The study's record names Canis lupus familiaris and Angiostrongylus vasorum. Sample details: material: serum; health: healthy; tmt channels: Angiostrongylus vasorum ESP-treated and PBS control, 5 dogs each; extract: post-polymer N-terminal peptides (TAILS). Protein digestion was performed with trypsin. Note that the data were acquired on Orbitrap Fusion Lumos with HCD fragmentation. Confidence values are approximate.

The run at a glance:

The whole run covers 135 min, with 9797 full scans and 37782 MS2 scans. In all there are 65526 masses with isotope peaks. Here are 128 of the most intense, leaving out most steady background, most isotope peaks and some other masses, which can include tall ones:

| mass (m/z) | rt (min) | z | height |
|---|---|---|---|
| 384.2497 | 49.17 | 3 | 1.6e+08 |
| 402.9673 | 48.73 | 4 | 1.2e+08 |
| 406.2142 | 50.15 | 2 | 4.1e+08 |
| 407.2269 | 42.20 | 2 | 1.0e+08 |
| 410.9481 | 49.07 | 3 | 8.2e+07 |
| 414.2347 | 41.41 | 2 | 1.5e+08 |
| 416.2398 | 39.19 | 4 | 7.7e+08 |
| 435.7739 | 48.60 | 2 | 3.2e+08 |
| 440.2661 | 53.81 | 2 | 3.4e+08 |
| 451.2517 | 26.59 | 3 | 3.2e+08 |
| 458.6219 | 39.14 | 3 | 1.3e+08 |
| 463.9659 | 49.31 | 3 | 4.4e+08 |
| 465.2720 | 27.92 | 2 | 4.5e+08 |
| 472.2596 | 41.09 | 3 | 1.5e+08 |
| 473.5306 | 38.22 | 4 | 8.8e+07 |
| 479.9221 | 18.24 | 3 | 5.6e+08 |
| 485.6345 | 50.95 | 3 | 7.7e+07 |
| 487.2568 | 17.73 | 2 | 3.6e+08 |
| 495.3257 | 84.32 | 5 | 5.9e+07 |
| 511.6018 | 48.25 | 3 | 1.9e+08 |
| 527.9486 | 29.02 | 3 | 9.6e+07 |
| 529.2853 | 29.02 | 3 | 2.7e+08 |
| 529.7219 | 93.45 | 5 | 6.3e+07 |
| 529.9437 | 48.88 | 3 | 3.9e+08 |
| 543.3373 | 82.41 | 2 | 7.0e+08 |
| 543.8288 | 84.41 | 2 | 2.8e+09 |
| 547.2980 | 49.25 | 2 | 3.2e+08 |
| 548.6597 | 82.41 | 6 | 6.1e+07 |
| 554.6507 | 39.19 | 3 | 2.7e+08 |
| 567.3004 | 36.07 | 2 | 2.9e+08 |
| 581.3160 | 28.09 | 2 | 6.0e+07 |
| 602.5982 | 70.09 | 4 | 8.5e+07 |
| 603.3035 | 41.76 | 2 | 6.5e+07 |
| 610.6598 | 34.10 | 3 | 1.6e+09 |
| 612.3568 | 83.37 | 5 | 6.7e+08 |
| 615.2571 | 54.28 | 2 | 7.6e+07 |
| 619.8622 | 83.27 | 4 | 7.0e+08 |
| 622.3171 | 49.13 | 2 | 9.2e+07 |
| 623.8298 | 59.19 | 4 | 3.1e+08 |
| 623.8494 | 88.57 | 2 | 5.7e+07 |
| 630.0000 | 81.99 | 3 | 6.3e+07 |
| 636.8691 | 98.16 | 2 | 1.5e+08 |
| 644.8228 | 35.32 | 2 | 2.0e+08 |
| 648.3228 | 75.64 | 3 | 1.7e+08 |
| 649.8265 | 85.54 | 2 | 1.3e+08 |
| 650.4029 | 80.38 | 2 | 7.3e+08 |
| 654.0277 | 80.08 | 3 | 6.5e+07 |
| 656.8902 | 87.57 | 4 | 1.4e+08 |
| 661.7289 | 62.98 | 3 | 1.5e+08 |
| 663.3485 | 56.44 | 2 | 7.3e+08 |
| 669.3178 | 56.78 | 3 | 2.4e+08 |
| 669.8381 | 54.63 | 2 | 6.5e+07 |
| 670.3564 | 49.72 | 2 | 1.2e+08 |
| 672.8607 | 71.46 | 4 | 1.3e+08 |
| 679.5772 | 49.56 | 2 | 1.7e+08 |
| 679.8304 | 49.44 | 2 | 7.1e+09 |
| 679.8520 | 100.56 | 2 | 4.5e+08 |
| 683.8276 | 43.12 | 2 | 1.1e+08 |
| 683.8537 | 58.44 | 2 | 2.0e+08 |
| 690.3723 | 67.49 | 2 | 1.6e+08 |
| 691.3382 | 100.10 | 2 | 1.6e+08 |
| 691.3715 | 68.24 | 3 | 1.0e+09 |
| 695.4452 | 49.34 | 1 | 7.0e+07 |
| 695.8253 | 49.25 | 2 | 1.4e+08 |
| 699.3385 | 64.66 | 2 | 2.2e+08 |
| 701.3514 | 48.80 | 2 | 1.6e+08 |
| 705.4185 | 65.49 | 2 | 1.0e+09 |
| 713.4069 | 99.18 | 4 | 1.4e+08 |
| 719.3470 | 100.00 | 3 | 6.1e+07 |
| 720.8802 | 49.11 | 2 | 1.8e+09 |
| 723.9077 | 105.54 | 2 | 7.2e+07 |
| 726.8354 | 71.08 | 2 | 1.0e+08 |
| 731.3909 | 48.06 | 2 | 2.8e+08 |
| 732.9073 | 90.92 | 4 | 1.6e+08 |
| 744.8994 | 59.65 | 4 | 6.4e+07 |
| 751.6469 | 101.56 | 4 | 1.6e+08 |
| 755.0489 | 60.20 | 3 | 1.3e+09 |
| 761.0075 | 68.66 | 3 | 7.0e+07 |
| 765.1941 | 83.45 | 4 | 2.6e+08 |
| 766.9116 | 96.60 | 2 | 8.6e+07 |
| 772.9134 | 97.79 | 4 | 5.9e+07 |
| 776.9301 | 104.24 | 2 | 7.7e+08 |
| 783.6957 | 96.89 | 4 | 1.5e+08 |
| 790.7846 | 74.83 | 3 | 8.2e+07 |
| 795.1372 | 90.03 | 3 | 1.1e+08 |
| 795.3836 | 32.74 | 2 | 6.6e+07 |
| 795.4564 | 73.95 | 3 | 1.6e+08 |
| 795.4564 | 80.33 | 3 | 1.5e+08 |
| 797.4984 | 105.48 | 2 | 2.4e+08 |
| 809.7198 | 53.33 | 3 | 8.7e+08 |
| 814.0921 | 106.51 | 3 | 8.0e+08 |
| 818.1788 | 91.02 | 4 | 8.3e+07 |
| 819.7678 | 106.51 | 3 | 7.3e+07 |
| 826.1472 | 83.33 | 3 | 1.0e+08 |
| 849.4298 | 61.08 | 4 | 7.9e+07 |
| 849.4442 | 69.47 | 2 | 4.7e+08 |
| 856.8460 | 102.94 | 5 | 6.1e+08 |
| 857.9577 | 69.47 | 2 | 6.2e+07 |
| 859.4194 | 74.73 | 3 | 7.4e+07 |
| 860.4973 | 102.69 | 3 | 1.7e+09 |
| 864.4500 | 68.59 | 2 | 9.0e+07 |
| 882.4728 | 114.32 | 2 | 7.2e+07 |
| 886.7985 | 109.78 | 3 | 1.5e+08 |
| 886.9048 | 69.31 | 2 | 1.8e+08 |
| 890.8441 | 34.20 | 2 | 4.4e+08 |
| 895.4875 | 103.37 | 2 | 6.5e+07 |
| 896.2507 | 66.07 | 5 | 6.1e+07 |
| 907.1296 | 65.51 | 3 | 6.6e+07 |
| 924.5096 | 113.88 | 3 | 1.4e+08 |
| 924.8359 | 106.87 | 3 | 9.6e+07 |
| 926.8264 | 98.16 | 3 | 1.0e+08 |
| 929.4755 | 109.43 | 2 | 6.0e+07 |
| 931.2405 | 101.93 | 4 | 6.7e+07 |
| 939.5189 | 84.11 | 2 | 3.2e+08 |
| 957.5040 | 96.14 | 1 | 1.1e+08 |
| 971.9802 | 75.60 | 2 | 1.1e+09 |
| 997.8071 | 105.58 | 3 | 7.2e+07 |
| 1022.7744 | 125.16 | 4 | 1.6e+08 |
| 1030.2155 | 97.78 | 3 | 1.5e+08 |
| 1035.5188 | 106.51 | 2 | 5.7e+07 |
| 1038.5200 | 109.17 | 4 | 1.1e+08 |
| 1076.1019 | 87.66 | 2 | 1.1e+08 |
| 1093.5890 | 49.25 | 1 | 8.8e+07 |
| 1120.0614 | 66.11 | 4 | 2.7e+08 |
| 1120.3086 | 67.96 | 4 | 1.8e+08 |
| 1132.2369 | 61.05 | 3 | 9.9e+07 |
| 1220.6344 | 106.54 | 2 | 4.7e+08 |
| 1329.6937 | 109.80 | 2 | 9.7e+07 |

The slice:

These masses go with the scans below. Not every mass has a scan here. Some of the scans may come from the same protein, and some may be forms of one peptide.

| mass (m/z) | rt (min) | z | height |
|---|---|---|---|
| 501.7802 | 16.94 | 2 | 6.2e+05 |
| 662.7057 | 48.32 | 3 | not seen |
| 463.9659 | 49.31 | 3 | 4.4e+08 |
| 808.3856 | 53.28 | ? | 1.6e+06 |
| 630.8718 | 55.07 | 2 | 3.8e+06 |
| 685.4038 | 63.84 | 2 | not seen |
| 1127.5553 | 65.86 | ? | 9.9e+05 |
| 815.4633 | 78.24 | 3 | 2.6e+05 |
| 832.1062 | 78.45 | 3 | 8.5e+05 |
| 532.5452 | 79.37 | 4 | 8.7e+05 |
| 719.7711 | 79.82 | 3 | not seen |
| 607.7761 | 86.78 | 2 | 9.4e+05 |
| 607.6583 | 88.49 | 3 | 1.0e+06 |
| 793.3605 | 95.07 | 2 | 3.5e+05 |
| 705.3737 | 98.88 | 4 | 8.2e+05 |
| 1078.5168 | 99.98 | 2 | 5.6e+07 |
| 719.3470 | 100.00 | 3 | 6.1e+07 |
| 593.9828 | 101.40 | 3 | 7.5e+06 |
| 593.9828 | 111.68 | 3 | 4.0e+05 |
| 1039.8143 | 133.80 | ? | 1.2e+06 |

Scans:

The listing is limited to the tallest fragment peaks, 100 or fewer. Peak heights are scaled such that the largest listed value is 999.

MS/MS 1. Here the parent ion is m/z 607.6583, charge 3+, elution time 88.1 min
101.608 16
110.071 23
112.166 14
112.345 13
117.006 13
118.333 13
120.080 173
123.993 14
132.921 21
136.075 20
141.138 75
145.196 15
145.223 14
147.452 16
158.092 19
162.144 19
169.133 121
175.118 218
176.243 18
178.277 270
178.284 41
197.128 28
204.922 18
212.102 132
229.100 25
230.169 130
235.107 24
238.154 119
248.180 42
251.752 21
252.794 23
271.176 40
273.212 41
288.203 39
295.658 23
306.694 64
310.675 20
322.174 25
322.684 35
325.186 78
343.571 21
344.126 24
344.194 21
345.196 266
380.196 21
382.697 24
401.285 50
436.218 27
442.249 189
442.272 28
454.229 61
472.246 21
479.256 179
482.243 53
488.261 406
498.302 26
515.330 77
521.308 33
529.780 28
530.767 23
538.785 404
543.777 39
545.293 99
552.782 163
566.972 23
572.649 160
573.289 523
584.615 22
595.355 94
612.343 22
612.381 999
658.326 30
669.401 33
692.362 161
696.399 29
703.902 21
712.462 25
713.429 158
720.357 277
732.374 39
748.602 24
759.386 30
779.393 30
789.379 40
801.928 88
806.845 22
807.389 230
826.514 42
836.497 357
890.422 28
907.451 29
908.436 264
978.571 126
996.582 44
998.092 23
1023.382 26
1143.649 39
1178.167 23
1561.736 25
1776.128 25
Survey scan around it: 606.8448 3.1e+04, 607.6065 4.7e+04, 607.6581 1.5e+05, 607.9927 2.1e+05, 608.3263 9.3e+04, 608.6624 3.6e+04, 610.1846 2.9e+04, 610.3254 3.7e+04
Interpreted peaks:
mz,ion
175.118,y1
288.203,y2
401.285,y3
515.330,y4
612.381,y5
306.694,y5^2
713.429,y6
826.514,y7
158.092,y1-17
271.176,y2-17
498.302,y4-17
595.355,y5-17
696.399,y6-17
759.386,y13-17^2
325.186,internal PNI
344.126,internal DPM
120.080,imm. F
230.169,intact tag
Sequences that fit: {"(+229.16)-GDPMFSMITPNILR": 0.98}
From: Complement C3 (C3, A0A8C0NYP3, Canis lupus)

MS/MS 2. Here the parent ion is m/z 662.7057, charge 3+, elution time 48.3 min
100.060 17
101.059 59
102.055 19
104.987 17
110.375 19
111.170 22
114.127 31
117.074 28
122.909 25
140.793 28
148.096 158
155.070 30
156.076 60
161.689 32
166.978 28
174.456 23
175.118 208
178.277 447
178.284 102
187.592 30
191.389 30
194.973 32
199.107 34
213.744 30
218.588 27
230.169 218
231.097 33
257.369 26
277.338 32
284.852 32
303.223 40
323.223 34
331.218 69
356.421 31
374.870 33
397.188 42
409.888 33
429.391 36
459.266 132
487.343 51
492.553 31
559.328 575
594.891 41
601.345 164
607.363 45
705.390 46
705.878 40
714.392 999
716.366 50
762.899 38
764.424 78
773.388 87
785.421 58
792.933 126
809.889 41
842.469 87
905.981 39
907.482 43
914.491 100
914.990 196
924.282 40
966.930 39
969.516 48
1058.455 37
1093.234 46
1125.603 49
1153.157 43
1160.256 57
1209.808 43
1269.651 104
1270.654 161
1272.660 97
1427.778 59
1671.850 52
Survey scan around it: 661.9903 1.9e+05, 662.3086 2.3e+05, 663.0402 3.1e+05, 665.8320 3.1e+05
Interpreted peaks:
mz,ion
175.118,y1
459.266,y4
716.366,y6
773.388,y7
601.345,y9^2
1427.778,y11
714.392,y11^2
331.218,b1
559.328,b3
785.421,b5
607.363,b7^2
764.424,b10^2
792.933,b11^2
842.469,b12^2
705.390,y11-18^2
705.878,y11-17^2
762.899,y12-18^2
303.223,a1
102.055,imm. E
230.169,intact tag
Sequences that fit: {"(+229.16)-TLDPEAK(+229.16)GQEGVQR": 0.99}
From: Complement C3 (C3, A0A8C0NYP3, Canis lupus)

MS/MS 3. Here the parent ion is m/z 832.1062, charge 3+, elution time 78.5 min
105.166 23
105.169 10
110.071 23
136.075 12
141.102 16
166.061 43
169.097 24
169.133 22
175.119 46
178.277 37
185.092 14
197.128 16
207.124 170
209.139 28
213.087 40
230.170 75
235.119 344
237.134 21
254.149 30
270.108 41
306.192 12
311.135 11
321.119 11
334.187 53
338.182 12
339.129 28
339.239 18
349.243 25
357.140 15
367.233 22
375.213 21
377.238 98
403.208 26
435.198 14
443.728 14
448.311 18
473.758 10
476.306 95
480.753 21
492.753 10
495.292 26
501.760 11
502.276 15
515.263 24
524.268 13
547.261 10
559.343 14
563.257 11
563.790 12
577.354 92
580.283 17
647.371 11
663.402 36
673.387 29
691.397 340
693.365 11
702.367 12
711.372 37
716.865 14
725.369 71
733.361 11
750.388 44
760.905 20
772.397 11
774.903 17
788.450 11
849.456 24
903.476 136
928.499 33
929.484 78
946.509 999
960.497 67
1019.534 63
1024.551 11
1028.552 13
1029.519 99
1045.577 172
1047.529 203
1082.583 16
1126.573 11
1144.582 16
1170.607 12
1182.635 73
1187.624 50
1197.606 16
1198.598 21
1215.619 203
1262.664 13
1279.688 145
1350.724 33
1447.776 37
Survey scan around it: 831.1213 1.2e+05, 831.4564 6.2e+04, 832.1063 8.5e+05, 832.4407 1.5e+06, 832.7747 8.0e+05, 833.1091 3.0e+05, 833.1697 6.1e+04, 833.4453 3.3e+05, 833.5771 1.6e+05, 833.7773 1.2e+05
Interpreted peaks:
mz,ion
175.119,y1
338.182,y2
580.283,y4
693.365,y5
750.388,y6
849.456,y7
946.509,y8
473.758,y8^2
1045.577,y9
1182.635,y10
1279.688,y11
1350.724,y12
1447.776,y13
377.238,b1
476.306,b2
577.354,b3
691.397,b4
788.450,b5
903.476,b6
960.497,b7
1047.529,b8
1144.582,b9
1215.619,b10
725.369,b12^2
774.903,b13^2
435.198,y3-17
563.257,y4-17
733.361,y6-17
929.484,y8-17
1028.552,y9-17
1262.664,y11-17
559.343,b3-18
673.387,b4-18
1029.519,b8-18
1126.573,b9-18
1197.606,b10-18
1198.598,b10-17
349.243,a1
448.311,a2
663.402,a4
1019.534,a8
1187.624,a10
141.102,internal PA-28
169.097,internal PA
169.133,internal VP-28
185.092,internal SP
197.128,internal VP
207.124,internal PH-28
209.139,internal HV-28
213.087,internal PD
235.119,internal PH
237.134,internal HV
254.149,internal PVG
270.108,internal PDG
334.187,internal PHV
357.140,internal PDGS
367.233,internal PVGI
403.208,internal PAPH
495.292,internal PVGIQ
502.276,internal PAPHV
110.071,imm. H
136.075,imm. Y
230.170,intact tag
Sequences that fit: {"(+229.16)-FVTNPDGSPAPHVPVGIQNYR": 0.99}
From: Complement C3 (C3, A0A8C0NYP3, Canis lupus)

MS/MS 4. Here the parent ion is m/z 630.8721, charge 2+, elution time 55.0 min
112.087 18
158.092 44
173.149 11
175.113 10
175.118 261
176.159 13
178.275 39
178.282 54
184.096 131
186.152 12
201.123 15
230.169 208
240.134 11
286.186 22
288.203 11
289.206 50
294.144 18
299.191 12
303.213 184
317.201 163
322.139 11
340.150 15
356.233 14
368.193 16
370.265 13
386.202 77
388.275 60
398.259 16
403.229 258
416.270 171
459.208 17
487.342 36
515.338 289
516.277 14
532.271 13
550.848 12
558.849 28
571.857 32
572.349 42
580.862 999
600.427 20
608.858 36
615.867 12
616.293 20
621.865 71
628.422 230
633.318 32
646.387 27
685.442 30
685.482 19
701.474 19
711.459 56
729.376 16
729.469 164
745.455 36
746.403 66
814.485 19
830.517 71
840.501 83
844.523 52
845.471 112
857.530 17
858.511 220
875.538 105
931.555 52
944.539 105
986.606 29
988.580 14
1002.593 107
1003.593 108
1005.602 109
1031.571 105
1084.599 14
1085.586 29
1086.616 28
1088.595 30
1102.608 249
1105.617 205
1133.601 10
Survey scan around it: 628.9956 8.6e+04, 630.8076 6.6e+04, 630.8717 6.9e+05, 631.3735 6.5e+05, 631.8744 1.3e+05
Interpreted peaks:
mz,ion
175.118,y1
403.229,y2
532.271,y3
633.318,y4
746.403,y5
845.471,y6
944.539,y7
317.201,b1
416.270,b2
515.338,b3
628.422,b4
729.469,b5
858.511,b6
1086.616,b7
158.092,y1-17
386.202,y2-17
616.293,y4-17
729.376,y5-17
398.259,b2-18
711.459,b5-18
840.501,b6-18
289.206,a1
388.275,a2
487.342,a3
600.427,a4
701.474,a5
830.517,a6
621.865,precursor-18^2
459.208,internal TEK(+100.02)
112.087,imm. R-17
230.169,intact tag
Sequences that fit: {"(+229.16)-SVVLTEK(+100.02)R": 0.90}
From: Complement C3 (C3, A0A8C0NYP3, Canis lupus)

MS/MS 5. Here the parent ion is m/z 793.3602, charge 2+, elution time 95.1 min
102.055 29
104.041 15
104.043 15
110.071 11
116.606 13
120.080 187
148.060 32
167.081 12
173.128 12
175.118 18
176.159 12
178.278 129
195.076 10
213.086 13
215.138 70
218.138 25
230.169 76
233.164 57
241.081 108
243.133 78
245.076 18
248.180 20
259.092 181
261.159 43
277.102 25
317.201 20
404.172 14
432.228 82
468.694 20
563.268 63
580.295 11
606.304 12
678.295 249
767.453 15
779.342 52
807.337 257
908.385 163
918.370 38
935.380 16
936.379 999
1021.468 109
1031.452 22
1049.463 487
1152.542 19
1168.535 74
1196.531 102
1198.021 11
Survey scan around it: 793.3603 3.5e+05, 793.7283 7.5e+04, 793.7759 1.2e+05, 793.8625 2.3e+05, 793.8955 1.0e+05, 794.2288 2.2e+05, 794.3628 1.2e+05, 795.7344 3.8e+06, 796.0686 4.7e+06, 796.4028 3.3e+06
Interpreted peaks:
mz,ion
148.060,y1
277.102,y2
317.201,b1
432.228,b2
563.268,b3
678.295,b4
807.337,b5
936.379,b6
1049.463,b7
1196.531,b8
259.092,y2-18
918.370,b6-18
1031.452,b7-18
779.342,a5
908.385,a6
1021.468,a7
1168.535,a8
215.138,internal EL-28
233.164,internal LF-28
243.133,internal EL
245.076,internal DE
261.159,internal LF
102.055,imm. E
120.080,imm. F
230.169,intact tag
Sequences that fit: {"(+229.16)-SDMDEELFLEE": 0.99}
From: Complement C3 (C3, A0A8C0NYP3, Canis lupus)

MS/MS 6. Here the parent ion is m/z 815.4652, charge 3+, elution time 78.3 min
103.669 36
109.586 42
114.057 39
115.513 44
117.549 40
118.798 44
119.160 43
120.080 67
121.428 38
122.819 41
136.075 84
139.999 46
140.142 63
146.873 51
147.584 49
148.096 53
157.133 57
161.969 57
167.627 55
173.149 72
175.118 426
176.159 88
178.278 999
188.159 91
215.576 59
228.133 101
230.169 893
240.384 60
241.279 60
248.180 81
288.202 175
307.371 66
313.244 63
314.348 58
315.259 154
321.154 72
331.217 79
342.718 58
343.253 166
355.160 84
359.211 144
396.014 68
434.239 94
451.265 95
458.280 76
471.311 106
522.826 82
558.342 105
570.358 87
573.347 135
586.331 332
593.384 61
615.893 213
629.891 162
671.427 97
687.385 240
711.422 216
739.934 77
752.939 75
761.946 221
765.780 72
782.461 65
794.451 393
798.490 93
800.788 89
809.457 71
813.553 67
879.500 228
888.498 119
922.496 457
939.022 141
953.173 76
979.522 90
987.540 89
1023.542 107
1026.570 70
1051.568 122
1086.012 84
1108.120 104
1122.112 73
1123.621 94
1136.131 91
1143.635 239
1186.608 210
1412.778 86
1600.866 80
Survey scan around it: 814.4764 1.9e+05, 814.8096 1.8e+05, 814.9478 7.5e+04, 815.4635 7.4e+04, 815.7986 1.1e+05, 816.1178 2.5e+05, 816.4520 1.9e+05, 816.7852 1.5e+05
Interpreted peaks:
mz,ion
175.118,y1
451.265,y3
922.496,y8
1023.542,y9
1186.608,y10
879.500,y13^2
987.540,y15^2
1051.568,y16^2
343.253,b1
471.311,b2
687.385,b4
522.826,b5^2
573.347,b6^2
629.891,b7^2
711.422,b8^2
761.946,b9^2
321.154,y2-17
434.239,y3-17
752.939,b9-18^2
888.498,b12-18^2
939.022,b13-18^2
315.259,a1
809.457,precursor-18^3
136.075,imm. Y
230.169,intact tag
Sequences that fit: {"(+229.16)-IQTDK(+229.16)TIYTPSSTVLYR": 0.99}
From: Complement C3 (C3, A0A8C0NYP3, Canis lupus)

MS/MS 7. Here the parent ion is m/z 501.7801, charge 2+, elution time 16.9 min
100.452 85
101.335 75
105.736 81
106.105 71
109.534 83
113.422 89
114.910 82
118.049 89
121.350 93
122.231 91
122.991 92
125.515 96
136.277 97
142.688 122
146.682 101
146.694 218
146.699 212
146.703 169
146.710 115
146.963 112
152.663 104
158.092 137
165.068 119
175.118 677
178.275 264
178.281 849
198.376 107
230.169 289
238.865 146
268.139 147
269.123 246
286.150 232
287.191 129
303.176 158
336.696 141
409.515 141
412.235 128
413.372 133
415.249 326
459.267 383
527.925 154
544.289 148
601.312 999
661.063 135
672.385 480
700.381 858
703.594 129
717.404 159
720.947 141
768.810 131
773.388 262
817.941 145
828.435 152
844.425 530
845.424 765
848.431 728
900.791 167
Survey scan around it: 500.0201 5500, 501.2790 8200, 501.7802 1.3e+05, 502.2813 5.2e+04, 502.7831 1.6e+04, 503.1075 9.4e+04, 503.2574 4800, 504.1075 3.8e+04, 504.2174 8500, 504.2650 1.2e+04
Interpreted peaks:
mz,ion
175.118,y1
303.176,y2
459.267,y4
287.191,b1
415.249,b2
544.289,b3
601.312,b4
700.381,b5
828.435,b6
158.092,y1-17
286.150,y2-17
672.385,a5
230.169,intact tag
Sequences that fit: {"(+229.16)-GQEGVQR": 0.98}
From: Complement C3 (C3, A0A8C0NYP3, Canis lupus)

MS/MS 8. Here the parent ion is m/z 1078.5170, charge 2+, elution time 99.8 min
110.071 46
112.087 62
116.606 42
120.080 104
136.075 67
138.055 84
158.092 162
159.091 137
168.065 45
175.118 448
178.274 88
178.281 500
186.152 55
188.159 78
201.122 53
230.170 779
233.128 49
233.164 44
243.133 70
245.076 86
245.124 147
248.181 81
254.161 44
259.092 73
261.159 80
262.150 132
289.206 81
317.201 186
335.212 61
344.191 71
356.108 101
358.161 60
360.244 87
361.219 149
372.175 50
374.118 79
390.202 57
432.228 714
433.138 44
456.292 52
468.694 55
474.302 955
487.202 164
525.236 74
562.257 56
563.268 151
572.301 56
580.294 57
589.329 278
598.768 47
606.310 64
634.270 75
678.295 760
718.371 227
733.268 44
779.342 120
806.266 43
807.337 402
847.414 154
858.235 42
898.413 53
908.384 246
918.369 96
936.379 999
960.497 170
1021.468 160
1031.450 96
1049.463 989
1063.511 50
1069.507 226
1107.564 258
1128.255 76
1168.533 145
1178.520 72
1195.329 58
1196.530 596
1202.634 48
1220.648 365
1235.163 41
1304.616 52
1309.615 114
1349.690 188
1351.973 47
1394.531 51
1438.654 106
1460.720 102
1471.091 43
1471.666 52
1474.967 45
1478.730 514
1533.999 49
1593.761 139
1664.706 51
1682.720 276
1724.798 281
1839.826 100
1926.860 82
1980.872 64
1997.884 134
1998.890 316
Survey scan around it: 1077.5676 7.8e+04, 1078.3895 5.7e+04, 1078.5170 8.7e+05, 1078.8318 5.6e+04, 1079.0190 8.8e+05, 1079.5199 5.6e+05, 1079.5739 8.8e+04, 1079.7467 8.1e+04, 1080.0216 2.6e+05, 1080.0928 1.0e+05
Compared with scan 5, the neutral mass is about 570.31 Da heavier. Recurring here: that scan's b1, b2, b3, b4, b5, b6, b7 and b8. Moved by the same mass: scan 5's y1 to 718.371 (y6 here), y2 to 847.414 (y7 here).
Interpreted peaks:
mz,ion
175.118,y1
262.150,y2
361.219,y3
474.302,y4
589.329,y5
718.371,y6
847.414,y7
960.497,y8
1107.564,y9
1220.648,y10
1349.690,y11
1478.730,y12
1593.761,y13
1724.798,y14
1839.826,y15
317.201,b1
432.228,b2
563.268,b3
678.295,b4
807.337,b5
936.379,b6
1049.463,b7
1196.530,b8
1309.615,b9
1438.654,b10
1682.720,b12
158.092,y1-17
245.124,y2-17
344.191,y3-17
456.292,y4-18
572.301,y5-17
1202.634,y10-18
1460.720,y12-18
918.369,b6-18
1031.450,b7-18
1178.520,b8-18
1664.706,b12-18
289.206,a1
779.342,a5
908.384,a6
1021.468,a7
1168.533,a8
1069.507,precursor-18^2
233.164,internal LF-28
243.133,internal EL
245.076,internal DE
259.092,internal EE
261.159,internal LF
356.108,internal DEE-18
358.161,internal EDI
372.175,internal EEL
374.118,internal DEE
390.202,internal ELF
487.202,internal DEEL
112.087,imm. R-17
120.080,imm. F
230.170,intact tag
Sequences that fit: {"(+229.16)-SDMDEELFLEEDIVSR": 0.99}
From: Complement C3 (C3, A0A8C0NYP3, Canis lupus)

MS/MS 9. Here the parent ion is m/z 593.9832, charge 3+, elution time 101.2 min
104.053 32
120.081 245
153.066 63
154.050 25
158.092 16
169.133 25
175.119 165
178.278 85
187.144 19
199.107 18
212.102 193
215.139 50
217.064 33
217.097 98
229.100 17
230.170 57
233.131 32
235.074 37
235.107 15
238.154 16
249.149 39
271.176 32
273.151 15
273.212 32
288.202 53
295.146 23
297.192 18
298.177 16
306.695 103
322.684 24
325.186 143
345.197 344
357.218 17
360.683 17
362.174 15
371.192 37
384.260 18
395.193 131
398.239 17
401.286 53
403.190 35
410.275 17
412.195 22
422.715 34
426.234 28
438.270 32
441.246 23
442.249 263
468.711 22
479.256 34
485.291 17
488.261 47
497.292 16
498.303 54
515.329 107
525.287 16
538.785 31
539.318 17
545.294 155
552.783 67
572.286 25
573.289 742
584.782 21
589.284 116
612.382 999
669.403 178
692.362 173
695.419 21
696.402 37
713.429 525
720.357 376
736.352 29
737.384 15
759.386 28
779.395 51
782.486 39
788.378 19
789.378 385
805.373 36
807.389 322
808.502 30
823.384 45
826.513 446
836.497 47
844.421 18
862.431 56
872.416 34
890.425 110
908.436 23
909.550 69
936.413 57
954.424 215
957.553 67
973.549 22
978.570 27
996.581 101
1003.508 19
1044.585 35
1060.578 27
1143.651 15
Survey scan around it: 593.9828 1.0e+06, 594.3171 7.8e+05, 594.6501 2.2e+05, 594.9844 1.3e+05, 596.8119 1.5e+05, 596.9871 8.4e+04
Compared with scan 1, this peptide measures about 41.03 Da lighter. Recurring here: scan 1's y1, y2, y3, y4, y5, y5^2, y6 and y7.
Interpreted peaks:
mz,ion
175.119,y1
288.202,y2
401.286,y3
515.329,y4
612.382,y5
306.695,y5^2
713.429,y6
357.218,y6^2
826.513,y7
957.553,y8
1044.585,y9
345.197,b1
442.249,b2
589.284,b3
736.352,b4
823.384,b5
954.424,b6
158.092,y1-17
271.176,y2-17
384.260,y3-17
498.303,y4-17
695.419,y6-18
696.402,y6-17
808.502,y7-18
525.287,b3-64
759.386,b5-64
805.373,b5-18
890.425,b6-64
936.413,b6-18
1003.508,b7-64
187.144,internal IT-28
199.107,internal TP
212.102,internal PN
215.139,internal IT
217.097,internal FS-18
235.107,internal FS
325.186,internal PNI
426.234,internal ITPN
438.270,internal PNIL
104.053,imm. M
120.081,imm. F
230.170,intact tag
Sequences that fit: {"(+229.16)-DPM(+15.99)FSMITPNILR": 0.50, "(+229.16)-DPMFSM(+15.99)ITPNILR": 0.45}
Positional isomers that this scan does not fully resolve.
From: Complement C3 (C3, A0A8C0NYP3, Canis lupus)

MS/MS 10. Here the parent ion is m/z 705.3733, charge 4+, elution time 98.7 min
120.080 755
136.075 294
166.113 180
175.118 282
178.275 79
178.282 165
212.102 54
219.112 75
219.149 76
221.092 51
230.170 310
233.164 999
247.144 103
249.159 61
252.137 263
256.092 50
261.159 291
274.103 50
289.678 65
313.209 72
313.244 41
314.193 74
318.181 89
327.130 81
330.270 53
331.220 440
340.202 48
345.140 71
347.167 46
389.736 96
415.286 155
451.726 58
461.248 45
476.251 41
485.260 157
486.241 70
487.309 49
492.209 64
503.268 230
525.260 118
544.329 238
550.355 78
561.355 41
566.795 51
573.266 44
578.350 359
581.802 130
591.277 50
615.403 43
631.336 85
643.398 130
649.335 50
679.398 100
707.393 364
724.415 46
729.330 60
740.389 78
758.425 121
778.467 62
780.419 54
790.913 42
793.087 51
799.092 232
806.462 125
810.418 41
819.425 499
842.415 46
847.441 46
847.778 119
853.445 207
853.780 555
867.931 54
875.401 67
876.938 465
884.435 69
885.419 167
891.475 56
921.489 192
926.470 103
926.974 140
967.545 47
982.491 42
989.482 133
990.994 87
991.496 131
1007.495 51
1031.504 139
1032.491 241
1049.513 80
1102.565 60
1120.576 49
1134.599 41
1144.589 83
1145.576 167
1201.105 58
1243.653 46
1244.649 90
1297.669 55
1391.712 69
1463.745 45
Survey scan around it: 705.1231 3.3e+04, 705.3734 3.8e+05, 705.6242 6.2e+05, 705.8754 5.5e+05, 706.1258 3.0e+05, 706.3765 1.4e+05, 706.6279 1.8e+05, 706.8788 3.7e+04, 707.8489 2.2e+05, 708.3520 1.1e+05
Interpreted peaks:
mz,ion
175.118,y1
331.220,y2
166.113,y2^2
503.268,y4
252.137,y4^2
451.726,y8^2
1049.513,y9
525.260,y9^2
581.802,y10^2
631.336,y11^2
740.389,y13^2
790.913,y14^2
819.425,y15^2
876.938,y16^2
926.470,y17^2
990.994,y18^2
799.092,y20^3
853.445,y21^3
261.159,b2
967.545,b6
313.209,y2-18
314.193,y2-17
485.260,y4-18
486.241,y4-17
729.330,y6-17
884.435,y8-18
885.419,y8-17
1031.504,y9-18
1032.491,y9-17
1144.589,y10-18
1145.576,y10-17
1243.653,y11-18
1391.712,y12-17
810.418,y15-18^2
867.931,y16-18^2
233.164,a2
219.112,internal AF
219.149,internal FV-28
221.092,internal YG
247.144,internal FV
256.092,internal DGT-18
274.103,internal DGT
318.181,internal AFV
345.140,internal DGTA
415.286,internal GK(+229.16)
487.309,internal K(+229.16)E
544.329,internal GK(+229.16)E
578.350,internal YGK(+229.16)
643.398,internal GK(+229.16)EV
707.393,internal YGK(+229.16)E
120.080,imm. F
136.075,imm. Y
230.170,intact tag
853.780,y21^3 iso1
926.974,y17^2 iso1
991.496,y18^2 iso1
Sequences that fit: {"FLYGK(+229.16)EVDGTAFVIFGVQDGDRR": 0.99}
From: Complement C3 (C3, A0A8C0NYP3, Canis lupus)

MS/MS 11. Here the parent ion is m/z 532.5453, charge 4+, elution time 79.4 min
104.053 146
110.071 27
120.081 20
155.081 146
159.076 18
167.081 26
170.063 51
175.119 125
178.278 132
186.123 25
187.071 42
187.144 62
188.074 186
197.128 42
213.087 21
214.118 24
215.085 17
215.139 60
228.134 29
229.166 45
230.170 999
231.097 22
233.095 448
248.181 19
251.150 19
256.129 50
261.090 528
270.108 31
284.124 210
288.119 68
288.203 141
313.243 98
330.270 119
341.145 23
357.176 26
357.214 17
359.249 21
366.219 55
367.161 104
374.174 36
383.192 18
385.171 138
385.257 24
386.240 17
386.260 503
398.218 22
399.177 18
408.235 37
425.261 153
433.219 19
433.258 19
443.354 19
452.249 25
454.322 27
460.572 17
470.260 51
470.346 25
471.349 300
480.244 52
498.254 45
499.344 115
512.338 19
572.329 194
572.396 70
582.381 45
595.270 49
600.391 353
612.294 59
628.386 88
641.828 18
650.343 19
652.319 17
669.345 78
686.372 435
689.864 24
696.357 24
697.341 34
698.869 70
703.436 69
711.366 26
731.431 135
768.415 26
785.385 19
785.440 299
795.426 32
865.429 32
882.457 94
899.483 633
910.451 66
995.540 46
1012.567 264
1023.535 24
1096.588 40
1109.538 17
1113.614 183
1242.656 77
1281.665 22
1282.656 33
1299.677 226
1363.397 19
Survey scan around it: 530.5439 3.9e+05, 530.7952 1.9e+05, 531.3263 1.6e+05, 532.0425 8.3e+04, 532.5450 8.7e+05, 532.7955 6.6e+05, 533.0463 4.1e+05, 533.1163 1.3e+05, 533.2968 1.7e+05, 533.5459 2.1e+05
Interpreted peaks:
mz,ion
175.119,y1
288.203,y2
425.261,y3
572.329,y4
686.372,y5
785.440,y6
899.483,y7
1012.567,y8
1113.614,y9
1242.656,y10
1299.677,y11
650.343,y11^2
698.869,y12^2
261.090,b2
374.174,b3
731.431,b4
366.219,b4^2
408.235,y3-17
669.345,y5-17
768.415,y6-17
882.457,y7-17
995.540,y8-17
1096.588,y9-17
1281.665,y11-18
1282.656,y11-17
641.828,y11-17^2
689.864,y12-18^2
357.214,b4-18^2
233.095,a2
703.436,a4
155.081,internal PG
159.076,internal GE-28
186.123,internal NV-28
187.071,internal GE
187.144,internal TL-28
197.128,internal TL-18
213.087,internal ET-18
214.118,internal NV
215.139,internal TL
228.134,internal LN
231.097,internal ET
251.150,internal HL
270.108,internal GET-18
284.124,internal PGE
288.119,internal GET
385.171,internal PGET
398.218,internal FHL
399.177,internal NFH
443.354,internal LK(+229.16)-28
471.349,internal LK(+229.16)
498.254,internal PGETL
512.338,internal K(+229.16)PG
582.381,internal ELK(+229.16)-18
600.391,internal ELK(+229.16)
612.294,internal PGETLN
104.053,imm. M
110.071,imm. H
120.081,imm. F
230.170,intact tag
Sequences that fit: {"MELK(+229.16)PGETLNVNFHLR": 0.99}
From: Complement C3 (C3, A0A8C0NYP3, Canis lupus)

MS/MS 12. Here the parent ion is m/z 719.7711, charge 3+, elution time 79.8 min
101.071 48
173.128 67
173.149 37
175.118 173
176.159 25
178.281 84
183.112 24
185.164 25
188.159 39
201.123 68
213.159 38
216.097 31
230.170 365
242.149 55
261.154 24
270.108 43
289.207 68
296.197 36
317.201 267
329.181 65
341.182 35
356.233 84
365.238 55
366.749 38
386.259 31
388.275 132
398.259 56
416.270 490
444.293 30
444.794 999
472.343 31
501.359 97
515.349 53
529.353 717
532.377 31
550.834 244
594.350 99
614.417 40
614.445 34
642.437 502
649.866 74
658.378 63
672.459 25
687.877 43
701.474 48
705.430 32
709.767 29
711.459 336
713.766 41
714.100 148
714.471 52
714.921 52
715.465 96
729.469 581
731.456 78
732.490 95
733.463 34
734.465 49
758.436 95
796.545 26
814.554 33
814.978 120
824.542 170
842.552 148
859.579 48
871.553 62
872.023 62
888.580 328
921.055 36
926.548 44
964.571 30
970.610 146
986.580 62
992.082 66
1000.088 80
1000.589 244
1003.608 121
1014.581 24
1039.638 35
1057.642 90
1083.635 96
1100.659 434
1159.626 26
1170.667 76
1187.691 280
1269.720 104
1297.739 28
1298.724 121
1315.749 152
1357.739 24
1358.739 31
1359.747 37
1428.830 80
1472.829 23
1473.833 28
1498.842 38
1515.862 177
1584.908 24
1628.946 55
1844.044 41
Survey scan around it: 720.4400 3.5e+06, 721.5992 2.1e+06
Interpreted peaks:
mz,ion
175.118,y1
532.377,y2
732.490,y4
366.749,y4^2
888.580,y6
444.794,y6^2
1003.608,y7
1100.659,y8
550.834,y8^2
1187.691,y9
594.350,y9^2
1315.749,y10
658.378,y10^2
1428.830,y11
714.921,y11^2
1515.862,y12
758.436,y12^2
1628.946,y13
814.978,y13^2
921.055,y15^2
317.201,b1
416.270,b2
529.353,b3
642.437,b4
729.469,b5
842.552,b6
970.610,b7
1057.642,b8
1269.720,b10
515.349,y2-17
614.417,y3-17
715.465,y4-17
871.553,y6-17
986.580,y7-17
1083.635,y8-17
1170.667,y9-17
1297.739,y10-18
1298.724,y10-17
649.866,y10-17^2
1498.842,y12-17
398.259,b2-18
711.459,b5-18
824.542,b6-18
1039.638,b8-18
289.207,a1
388.275,a2
501.359,a3
614.445,a4
701.474,a5
814.554,a6
713.766,precursor-18^3
714.100,precursor-17^3
173.128,internal IS-28
183.112,internal IS-18
185.164,internal VI-28
201.123,internal IS
213.159,internal VI
216.097,internal QS
242.149,internal IQ
270.108,internal PDG
329.181,internal SIQ
101.071,imm. Q
230.170,intact tag
Sequences that fit: {"(+229.16)-SVIISIQSPDGVTVK(+229.16)R": 0.99}
From: Complement C3 (C3, A0A8C0NYP3, Canis lupus)

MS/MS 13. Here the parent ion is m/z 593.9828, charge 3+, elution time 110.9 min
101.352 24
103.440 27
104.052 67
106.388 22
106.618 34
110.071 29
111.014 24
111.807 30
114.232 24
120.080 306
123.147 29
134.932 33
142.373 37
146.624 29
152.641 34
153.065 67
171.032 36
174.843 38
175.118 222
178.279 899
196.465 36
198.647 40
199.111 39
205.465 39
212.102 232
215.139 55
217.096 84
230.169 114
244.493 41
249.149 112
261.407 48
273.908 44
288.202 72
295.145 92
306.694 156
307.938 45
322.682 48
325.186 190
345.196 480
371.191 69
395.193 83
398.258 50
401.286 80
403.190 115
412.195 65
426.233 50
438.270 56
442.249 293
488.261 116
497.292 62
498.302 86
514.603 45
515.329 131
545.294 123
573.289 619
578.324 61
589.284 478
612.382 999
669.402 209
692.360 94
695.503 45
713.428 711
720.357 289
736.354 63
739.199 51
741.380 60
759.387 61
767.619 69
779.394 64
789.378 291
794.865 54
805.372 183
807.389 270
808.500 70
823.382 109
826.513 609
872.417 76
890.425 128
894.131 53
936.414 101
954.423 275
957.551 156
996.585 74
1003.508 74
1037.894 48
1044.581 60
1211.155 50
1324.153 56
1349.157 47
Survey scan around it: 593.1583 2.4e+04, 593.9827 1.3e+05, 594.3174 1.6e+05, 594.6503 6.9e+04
Compared with scan 1, this peptide measures about 41.03 Da lighter. Shared peaks include that scan's y1, y2, y3, y4, y5, y5^2, y6 and y7.
Interpreted peaks:
mz,ion
175.118,y1
288.202,y2
401.286,y3
515.329,y4
612.382,y5
306.694,y5^2
713.428,y6
826.513,y7
957.551,y8
1044.581,y9
345.196,b1
442.249,b2
589.284,b3
736.354,b4
823.382,b5
954.423,b6
498.302,y4-17
808.500,y7-18
759.387,b5-64
805.372,b5-18
890.425,b6-64
936.414,b6-18
1003.508,b7-64
212.102,internal PN
215.139,internal IT
325.186,internal PNI
426.233,internal ITPN
438.270,internal PNIL
104.052,imm. M
120.080,imm. F
230.169,intact tag
Sequences that fit: {"(+229.16)-DPM(+15.99)FSMITPNILR": 0.99}
From: Complement C3 (C3, A0A8C0NYP3, Canis lupus)

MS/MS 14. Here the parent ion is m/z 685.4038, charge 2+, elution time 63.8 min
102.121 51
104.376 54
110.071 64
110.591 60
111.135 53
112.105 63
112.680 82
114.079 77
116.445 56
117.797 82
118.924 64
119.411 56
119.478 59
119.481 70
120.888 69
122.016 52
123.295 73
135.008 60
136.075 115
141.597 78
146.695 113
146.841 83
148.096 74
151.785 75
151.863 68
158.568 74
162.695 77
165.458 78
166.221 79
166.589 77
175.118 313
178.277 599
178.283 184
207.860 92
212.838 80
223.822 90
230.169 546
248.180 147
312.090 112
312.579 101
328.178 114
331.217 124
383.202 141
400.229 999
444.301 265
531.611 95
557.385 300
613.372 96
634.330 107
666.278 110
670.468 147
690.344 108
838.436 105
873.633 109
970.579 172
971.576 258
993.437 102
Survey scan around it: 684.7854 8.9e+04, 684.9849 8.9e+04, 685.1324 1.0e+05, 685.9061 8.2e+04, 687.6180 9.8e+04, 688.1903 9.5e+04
Interpreted peaks:
mz,ion
175.118,y1
400.229,y4
331.217,b1
444.301,b2
557.385,b3
670.468,b4
970.579,b7
383.202,y4-17
230.169,intact tag
Sequences that fit: {"(+229.16)-TLIIQGDPGAR": 0.99}
From: Complement C3 (C3, A0A8C0NYP3, Canis lupus)

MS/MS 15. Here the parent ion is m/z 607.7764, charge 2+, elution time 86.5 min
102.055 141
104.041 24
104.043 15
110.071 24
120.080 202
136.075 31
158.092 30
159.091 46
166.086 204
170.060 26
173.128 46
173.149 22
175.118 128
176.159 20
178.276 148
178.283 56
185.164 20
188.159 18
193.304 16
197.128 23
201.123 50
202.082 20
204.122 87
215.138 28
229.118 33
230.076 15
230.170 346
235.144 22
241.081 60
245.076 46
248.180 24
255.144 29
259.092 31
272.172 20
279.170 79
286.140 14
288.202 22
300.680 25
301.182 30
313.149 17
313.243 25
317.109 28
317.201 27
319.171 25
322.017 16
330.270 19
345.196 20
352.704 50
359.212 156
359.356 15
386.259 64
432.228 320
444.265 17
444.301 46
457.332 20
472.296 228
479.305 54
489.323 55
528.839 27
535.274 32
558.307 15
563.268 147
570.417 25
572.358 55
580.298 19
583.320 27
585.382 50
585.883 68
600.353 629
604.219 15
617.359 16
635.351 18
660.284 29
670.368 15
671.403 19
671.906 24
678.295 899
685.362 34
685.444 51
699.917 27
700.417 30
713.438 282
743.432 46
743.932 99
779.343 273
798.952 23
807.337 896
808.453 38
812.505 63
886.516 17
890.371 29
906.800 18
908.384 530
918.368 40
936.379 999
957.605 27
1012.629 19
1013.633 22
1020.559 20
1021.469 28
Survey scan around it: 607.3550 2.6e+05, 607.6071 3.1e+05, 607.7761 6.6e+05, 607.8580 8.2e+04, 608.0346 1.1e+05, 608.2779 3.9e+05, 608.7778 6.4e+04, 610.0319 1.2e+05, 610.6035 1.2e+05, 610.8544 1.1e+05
Relative to scan 5, the neutral mass is about 371.17 Da lighter. Recurring here: scan 5's b1, b2, b3, b4, b5 and b6.
Interpreted peaks:
mz,ion
166.086,y1
279.170,y2
317.201,b1
432.228,b2
563.268,b3
678.295,b4
807.337,b5
936.379,b6
660.284,b4-18
918.368,b6-18
535.274,a3
779.343,a5
908.384,a6
241.081,internal EE-18
245.076,internal DE
259.092,internal EE
102.055,imm. E
120.080,imm. F
230.170,intact tag
Sequences that fit: {"(+229.16)-SDMDEELF": 0.99}
From: Complement C3 (C3, A0A8C0NYP3, Canis lupus)

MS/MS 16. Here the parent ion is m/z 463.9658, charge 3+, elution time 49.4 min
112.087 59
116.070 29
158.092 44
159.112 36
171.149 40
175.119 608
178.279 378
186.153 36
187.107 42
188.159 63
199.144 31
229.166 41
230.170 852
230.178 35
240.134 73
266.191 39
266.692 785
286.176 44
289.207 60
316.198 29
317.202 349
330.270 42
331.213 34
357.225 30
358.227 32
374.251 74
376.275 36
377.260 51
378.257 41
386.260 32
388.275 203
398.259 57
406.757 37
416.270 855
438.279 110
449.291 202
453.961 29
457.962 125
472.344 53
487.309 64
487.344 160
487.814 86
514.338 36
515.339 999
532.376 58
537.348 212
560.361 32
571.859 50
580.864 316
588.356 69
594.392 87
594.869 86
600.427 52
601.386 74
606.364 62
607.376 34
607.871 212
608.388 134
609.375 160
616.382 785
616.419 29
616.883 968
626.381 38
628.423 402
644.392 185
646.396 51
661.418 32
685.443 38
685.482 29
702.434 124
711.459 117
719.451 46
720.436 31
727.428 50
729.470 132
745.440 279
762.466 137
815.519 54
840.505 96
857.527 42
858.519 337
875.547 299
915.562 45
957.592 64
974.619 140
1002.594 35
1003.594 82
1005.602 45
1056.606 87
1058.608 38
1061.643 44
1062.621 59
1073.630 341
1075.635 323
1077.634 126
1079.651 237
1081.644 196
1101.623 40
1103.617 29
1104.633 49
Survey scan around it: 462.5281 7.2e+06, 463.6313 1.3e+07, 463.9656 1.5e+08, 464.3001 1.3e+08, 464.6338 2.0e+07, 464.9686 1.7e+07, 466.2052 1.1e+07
Compared with scan 4, this peptide measures about 129.15 Da heavier. Shared peaks include that scan's b1, b2, b3, b4, b5, b6 and y1. Shifted by that mass: scan 4's y2 to 532.376, y3 to 661.418, y4 to 762.466, y5 to 875.547, y6 to 974.619.
Interpreted peaks:
mz,ion
175.119,y1
532.376,y2
266.692,y2^2
661.418,y3
331.213,y3^2
762.466,y4
875.547,y5
438.279,y5^2
974.619,y6
487.814,y6^2
537.348,y7^2
317.202,b1
416.270,b2
515.339,b3
628.423,b4
729.470,b5
858.519,b6
608.388,b7^2
158.092,y1-17
644.392,y3-17
745.440,y4-17
957.592,y6-17
398.259,b2-18
711.459,b5-18
840.505,b6-18
289.207,a1
388.275,a2
487.344,a3
600.427,a4
457.962,precursor-18^3
171.149,internal VV-28
199.144,internal VV
487.309,internal EK(+229.16)
588.356,internal TEK(+229.16)
112.087,imm. R-17
230.170,intact tag
Sequences that fit: {"(+229.16)-SVVLTEK(+229.16)R": 0.99}
From: Complement C3 (C3, A0A8C0NYP3, Canis lupus)

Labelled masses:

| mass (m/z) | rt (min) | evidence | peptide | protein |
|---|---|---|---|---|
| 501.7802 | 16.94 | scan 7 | (+229.16)-GQEGVQR | Complement C3 (A0A8C0NYP3) |
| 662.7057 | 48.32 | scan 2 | (+229.16)-TLDPEAK(+229.16)GQEGVQR | Complement C3 (A0A8C0NYP3) |
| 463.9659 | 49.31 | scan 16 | (+229.16)-SVVLTEK(+229.16)R | Complement C3 (A0A8C0NYP3) |
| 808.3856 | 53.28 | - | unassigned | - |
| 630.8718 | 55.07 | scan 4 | (+229.16)-SVVLTEK(+100.02)R | Complement C3 (A0A8C0NYP3) |
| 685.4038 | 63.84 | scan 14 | (+229.16)-TLIIQGDPGAR | Complement C3 (A0A8C0NYP3) |
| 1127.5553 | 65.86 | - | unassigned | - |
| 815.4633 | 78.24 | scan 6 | (+229.16)-IQTDK(+229.16)TIYTPSSTVLYR | Complement C3 (A0A8C0NYP3) |
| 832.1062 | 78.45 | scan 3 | (+229.16)-FVTNPDGSPAPHVPVGIQNYR | Complement C3 (A0A8C0NYP3) |
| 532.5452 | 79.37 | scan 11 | MELK(+229.16)PGETLNVNFHLR | Complement C3 (A0A8C0NYP3) |
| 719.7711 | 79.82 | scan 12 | (+229.16)-SVIISIQSPDGVTVK(+229.16)R | Complement C3 (A0A8C0NYP3) |
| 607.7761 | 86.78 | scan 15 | (+229.16)-SDMDEELF | Complement C3 (A0A8C0NYP3) |
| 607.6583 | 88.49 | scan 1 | (+229.16)-GDPMFSMITPNILR | Complement C3 (A0A8C0NYP3) |
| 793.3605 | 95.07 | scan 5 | (+229.16)-SDMDEELFLEE | Complement C3 (A0A8C0NYP3) |
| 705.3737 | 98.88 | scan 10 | FLYGK(+229.16)EVDGTAFVIFGVQDGDRR | Complement C3 (A0A8C0NYP3) |
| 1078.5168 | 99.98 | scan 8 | (+229.16)-SDMDEELFLEEDIVSR | Complement C3 (A0A8C0NYP3) |
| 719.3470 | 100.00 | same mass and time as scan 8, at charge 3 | (+229.16)-SDMDEELFLEEDIVSR | Complement C3 (A0A8C0NYP3) |
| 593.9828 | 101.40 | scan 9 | (+229.16)-DPM(+15.99)FSMITPNILR (site uncertain) | Complement C3 (A0A8C0NYP3) |
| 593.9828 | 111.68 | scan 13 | (+229.16)-DPM(+15.99)FSMITPNILR | Complement C3 (A0A8C0NYP3) |
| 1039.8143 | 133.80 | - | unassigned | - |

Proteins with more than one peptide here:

- Scans 1, 2, 3, 4, 5, 6, 7, 8, 9, 10, 11, 12, 13, 14, 15 and 16: 14 peptides of Complement C3 (C3, A0A8C0NYP3, Canis lupus). These scans cover residues 72-85, 181-197, 211-226, 308-330, 424-444, 511-526, 630-640, 720-727, 799-814 and 996-1009 of its 1713 residues.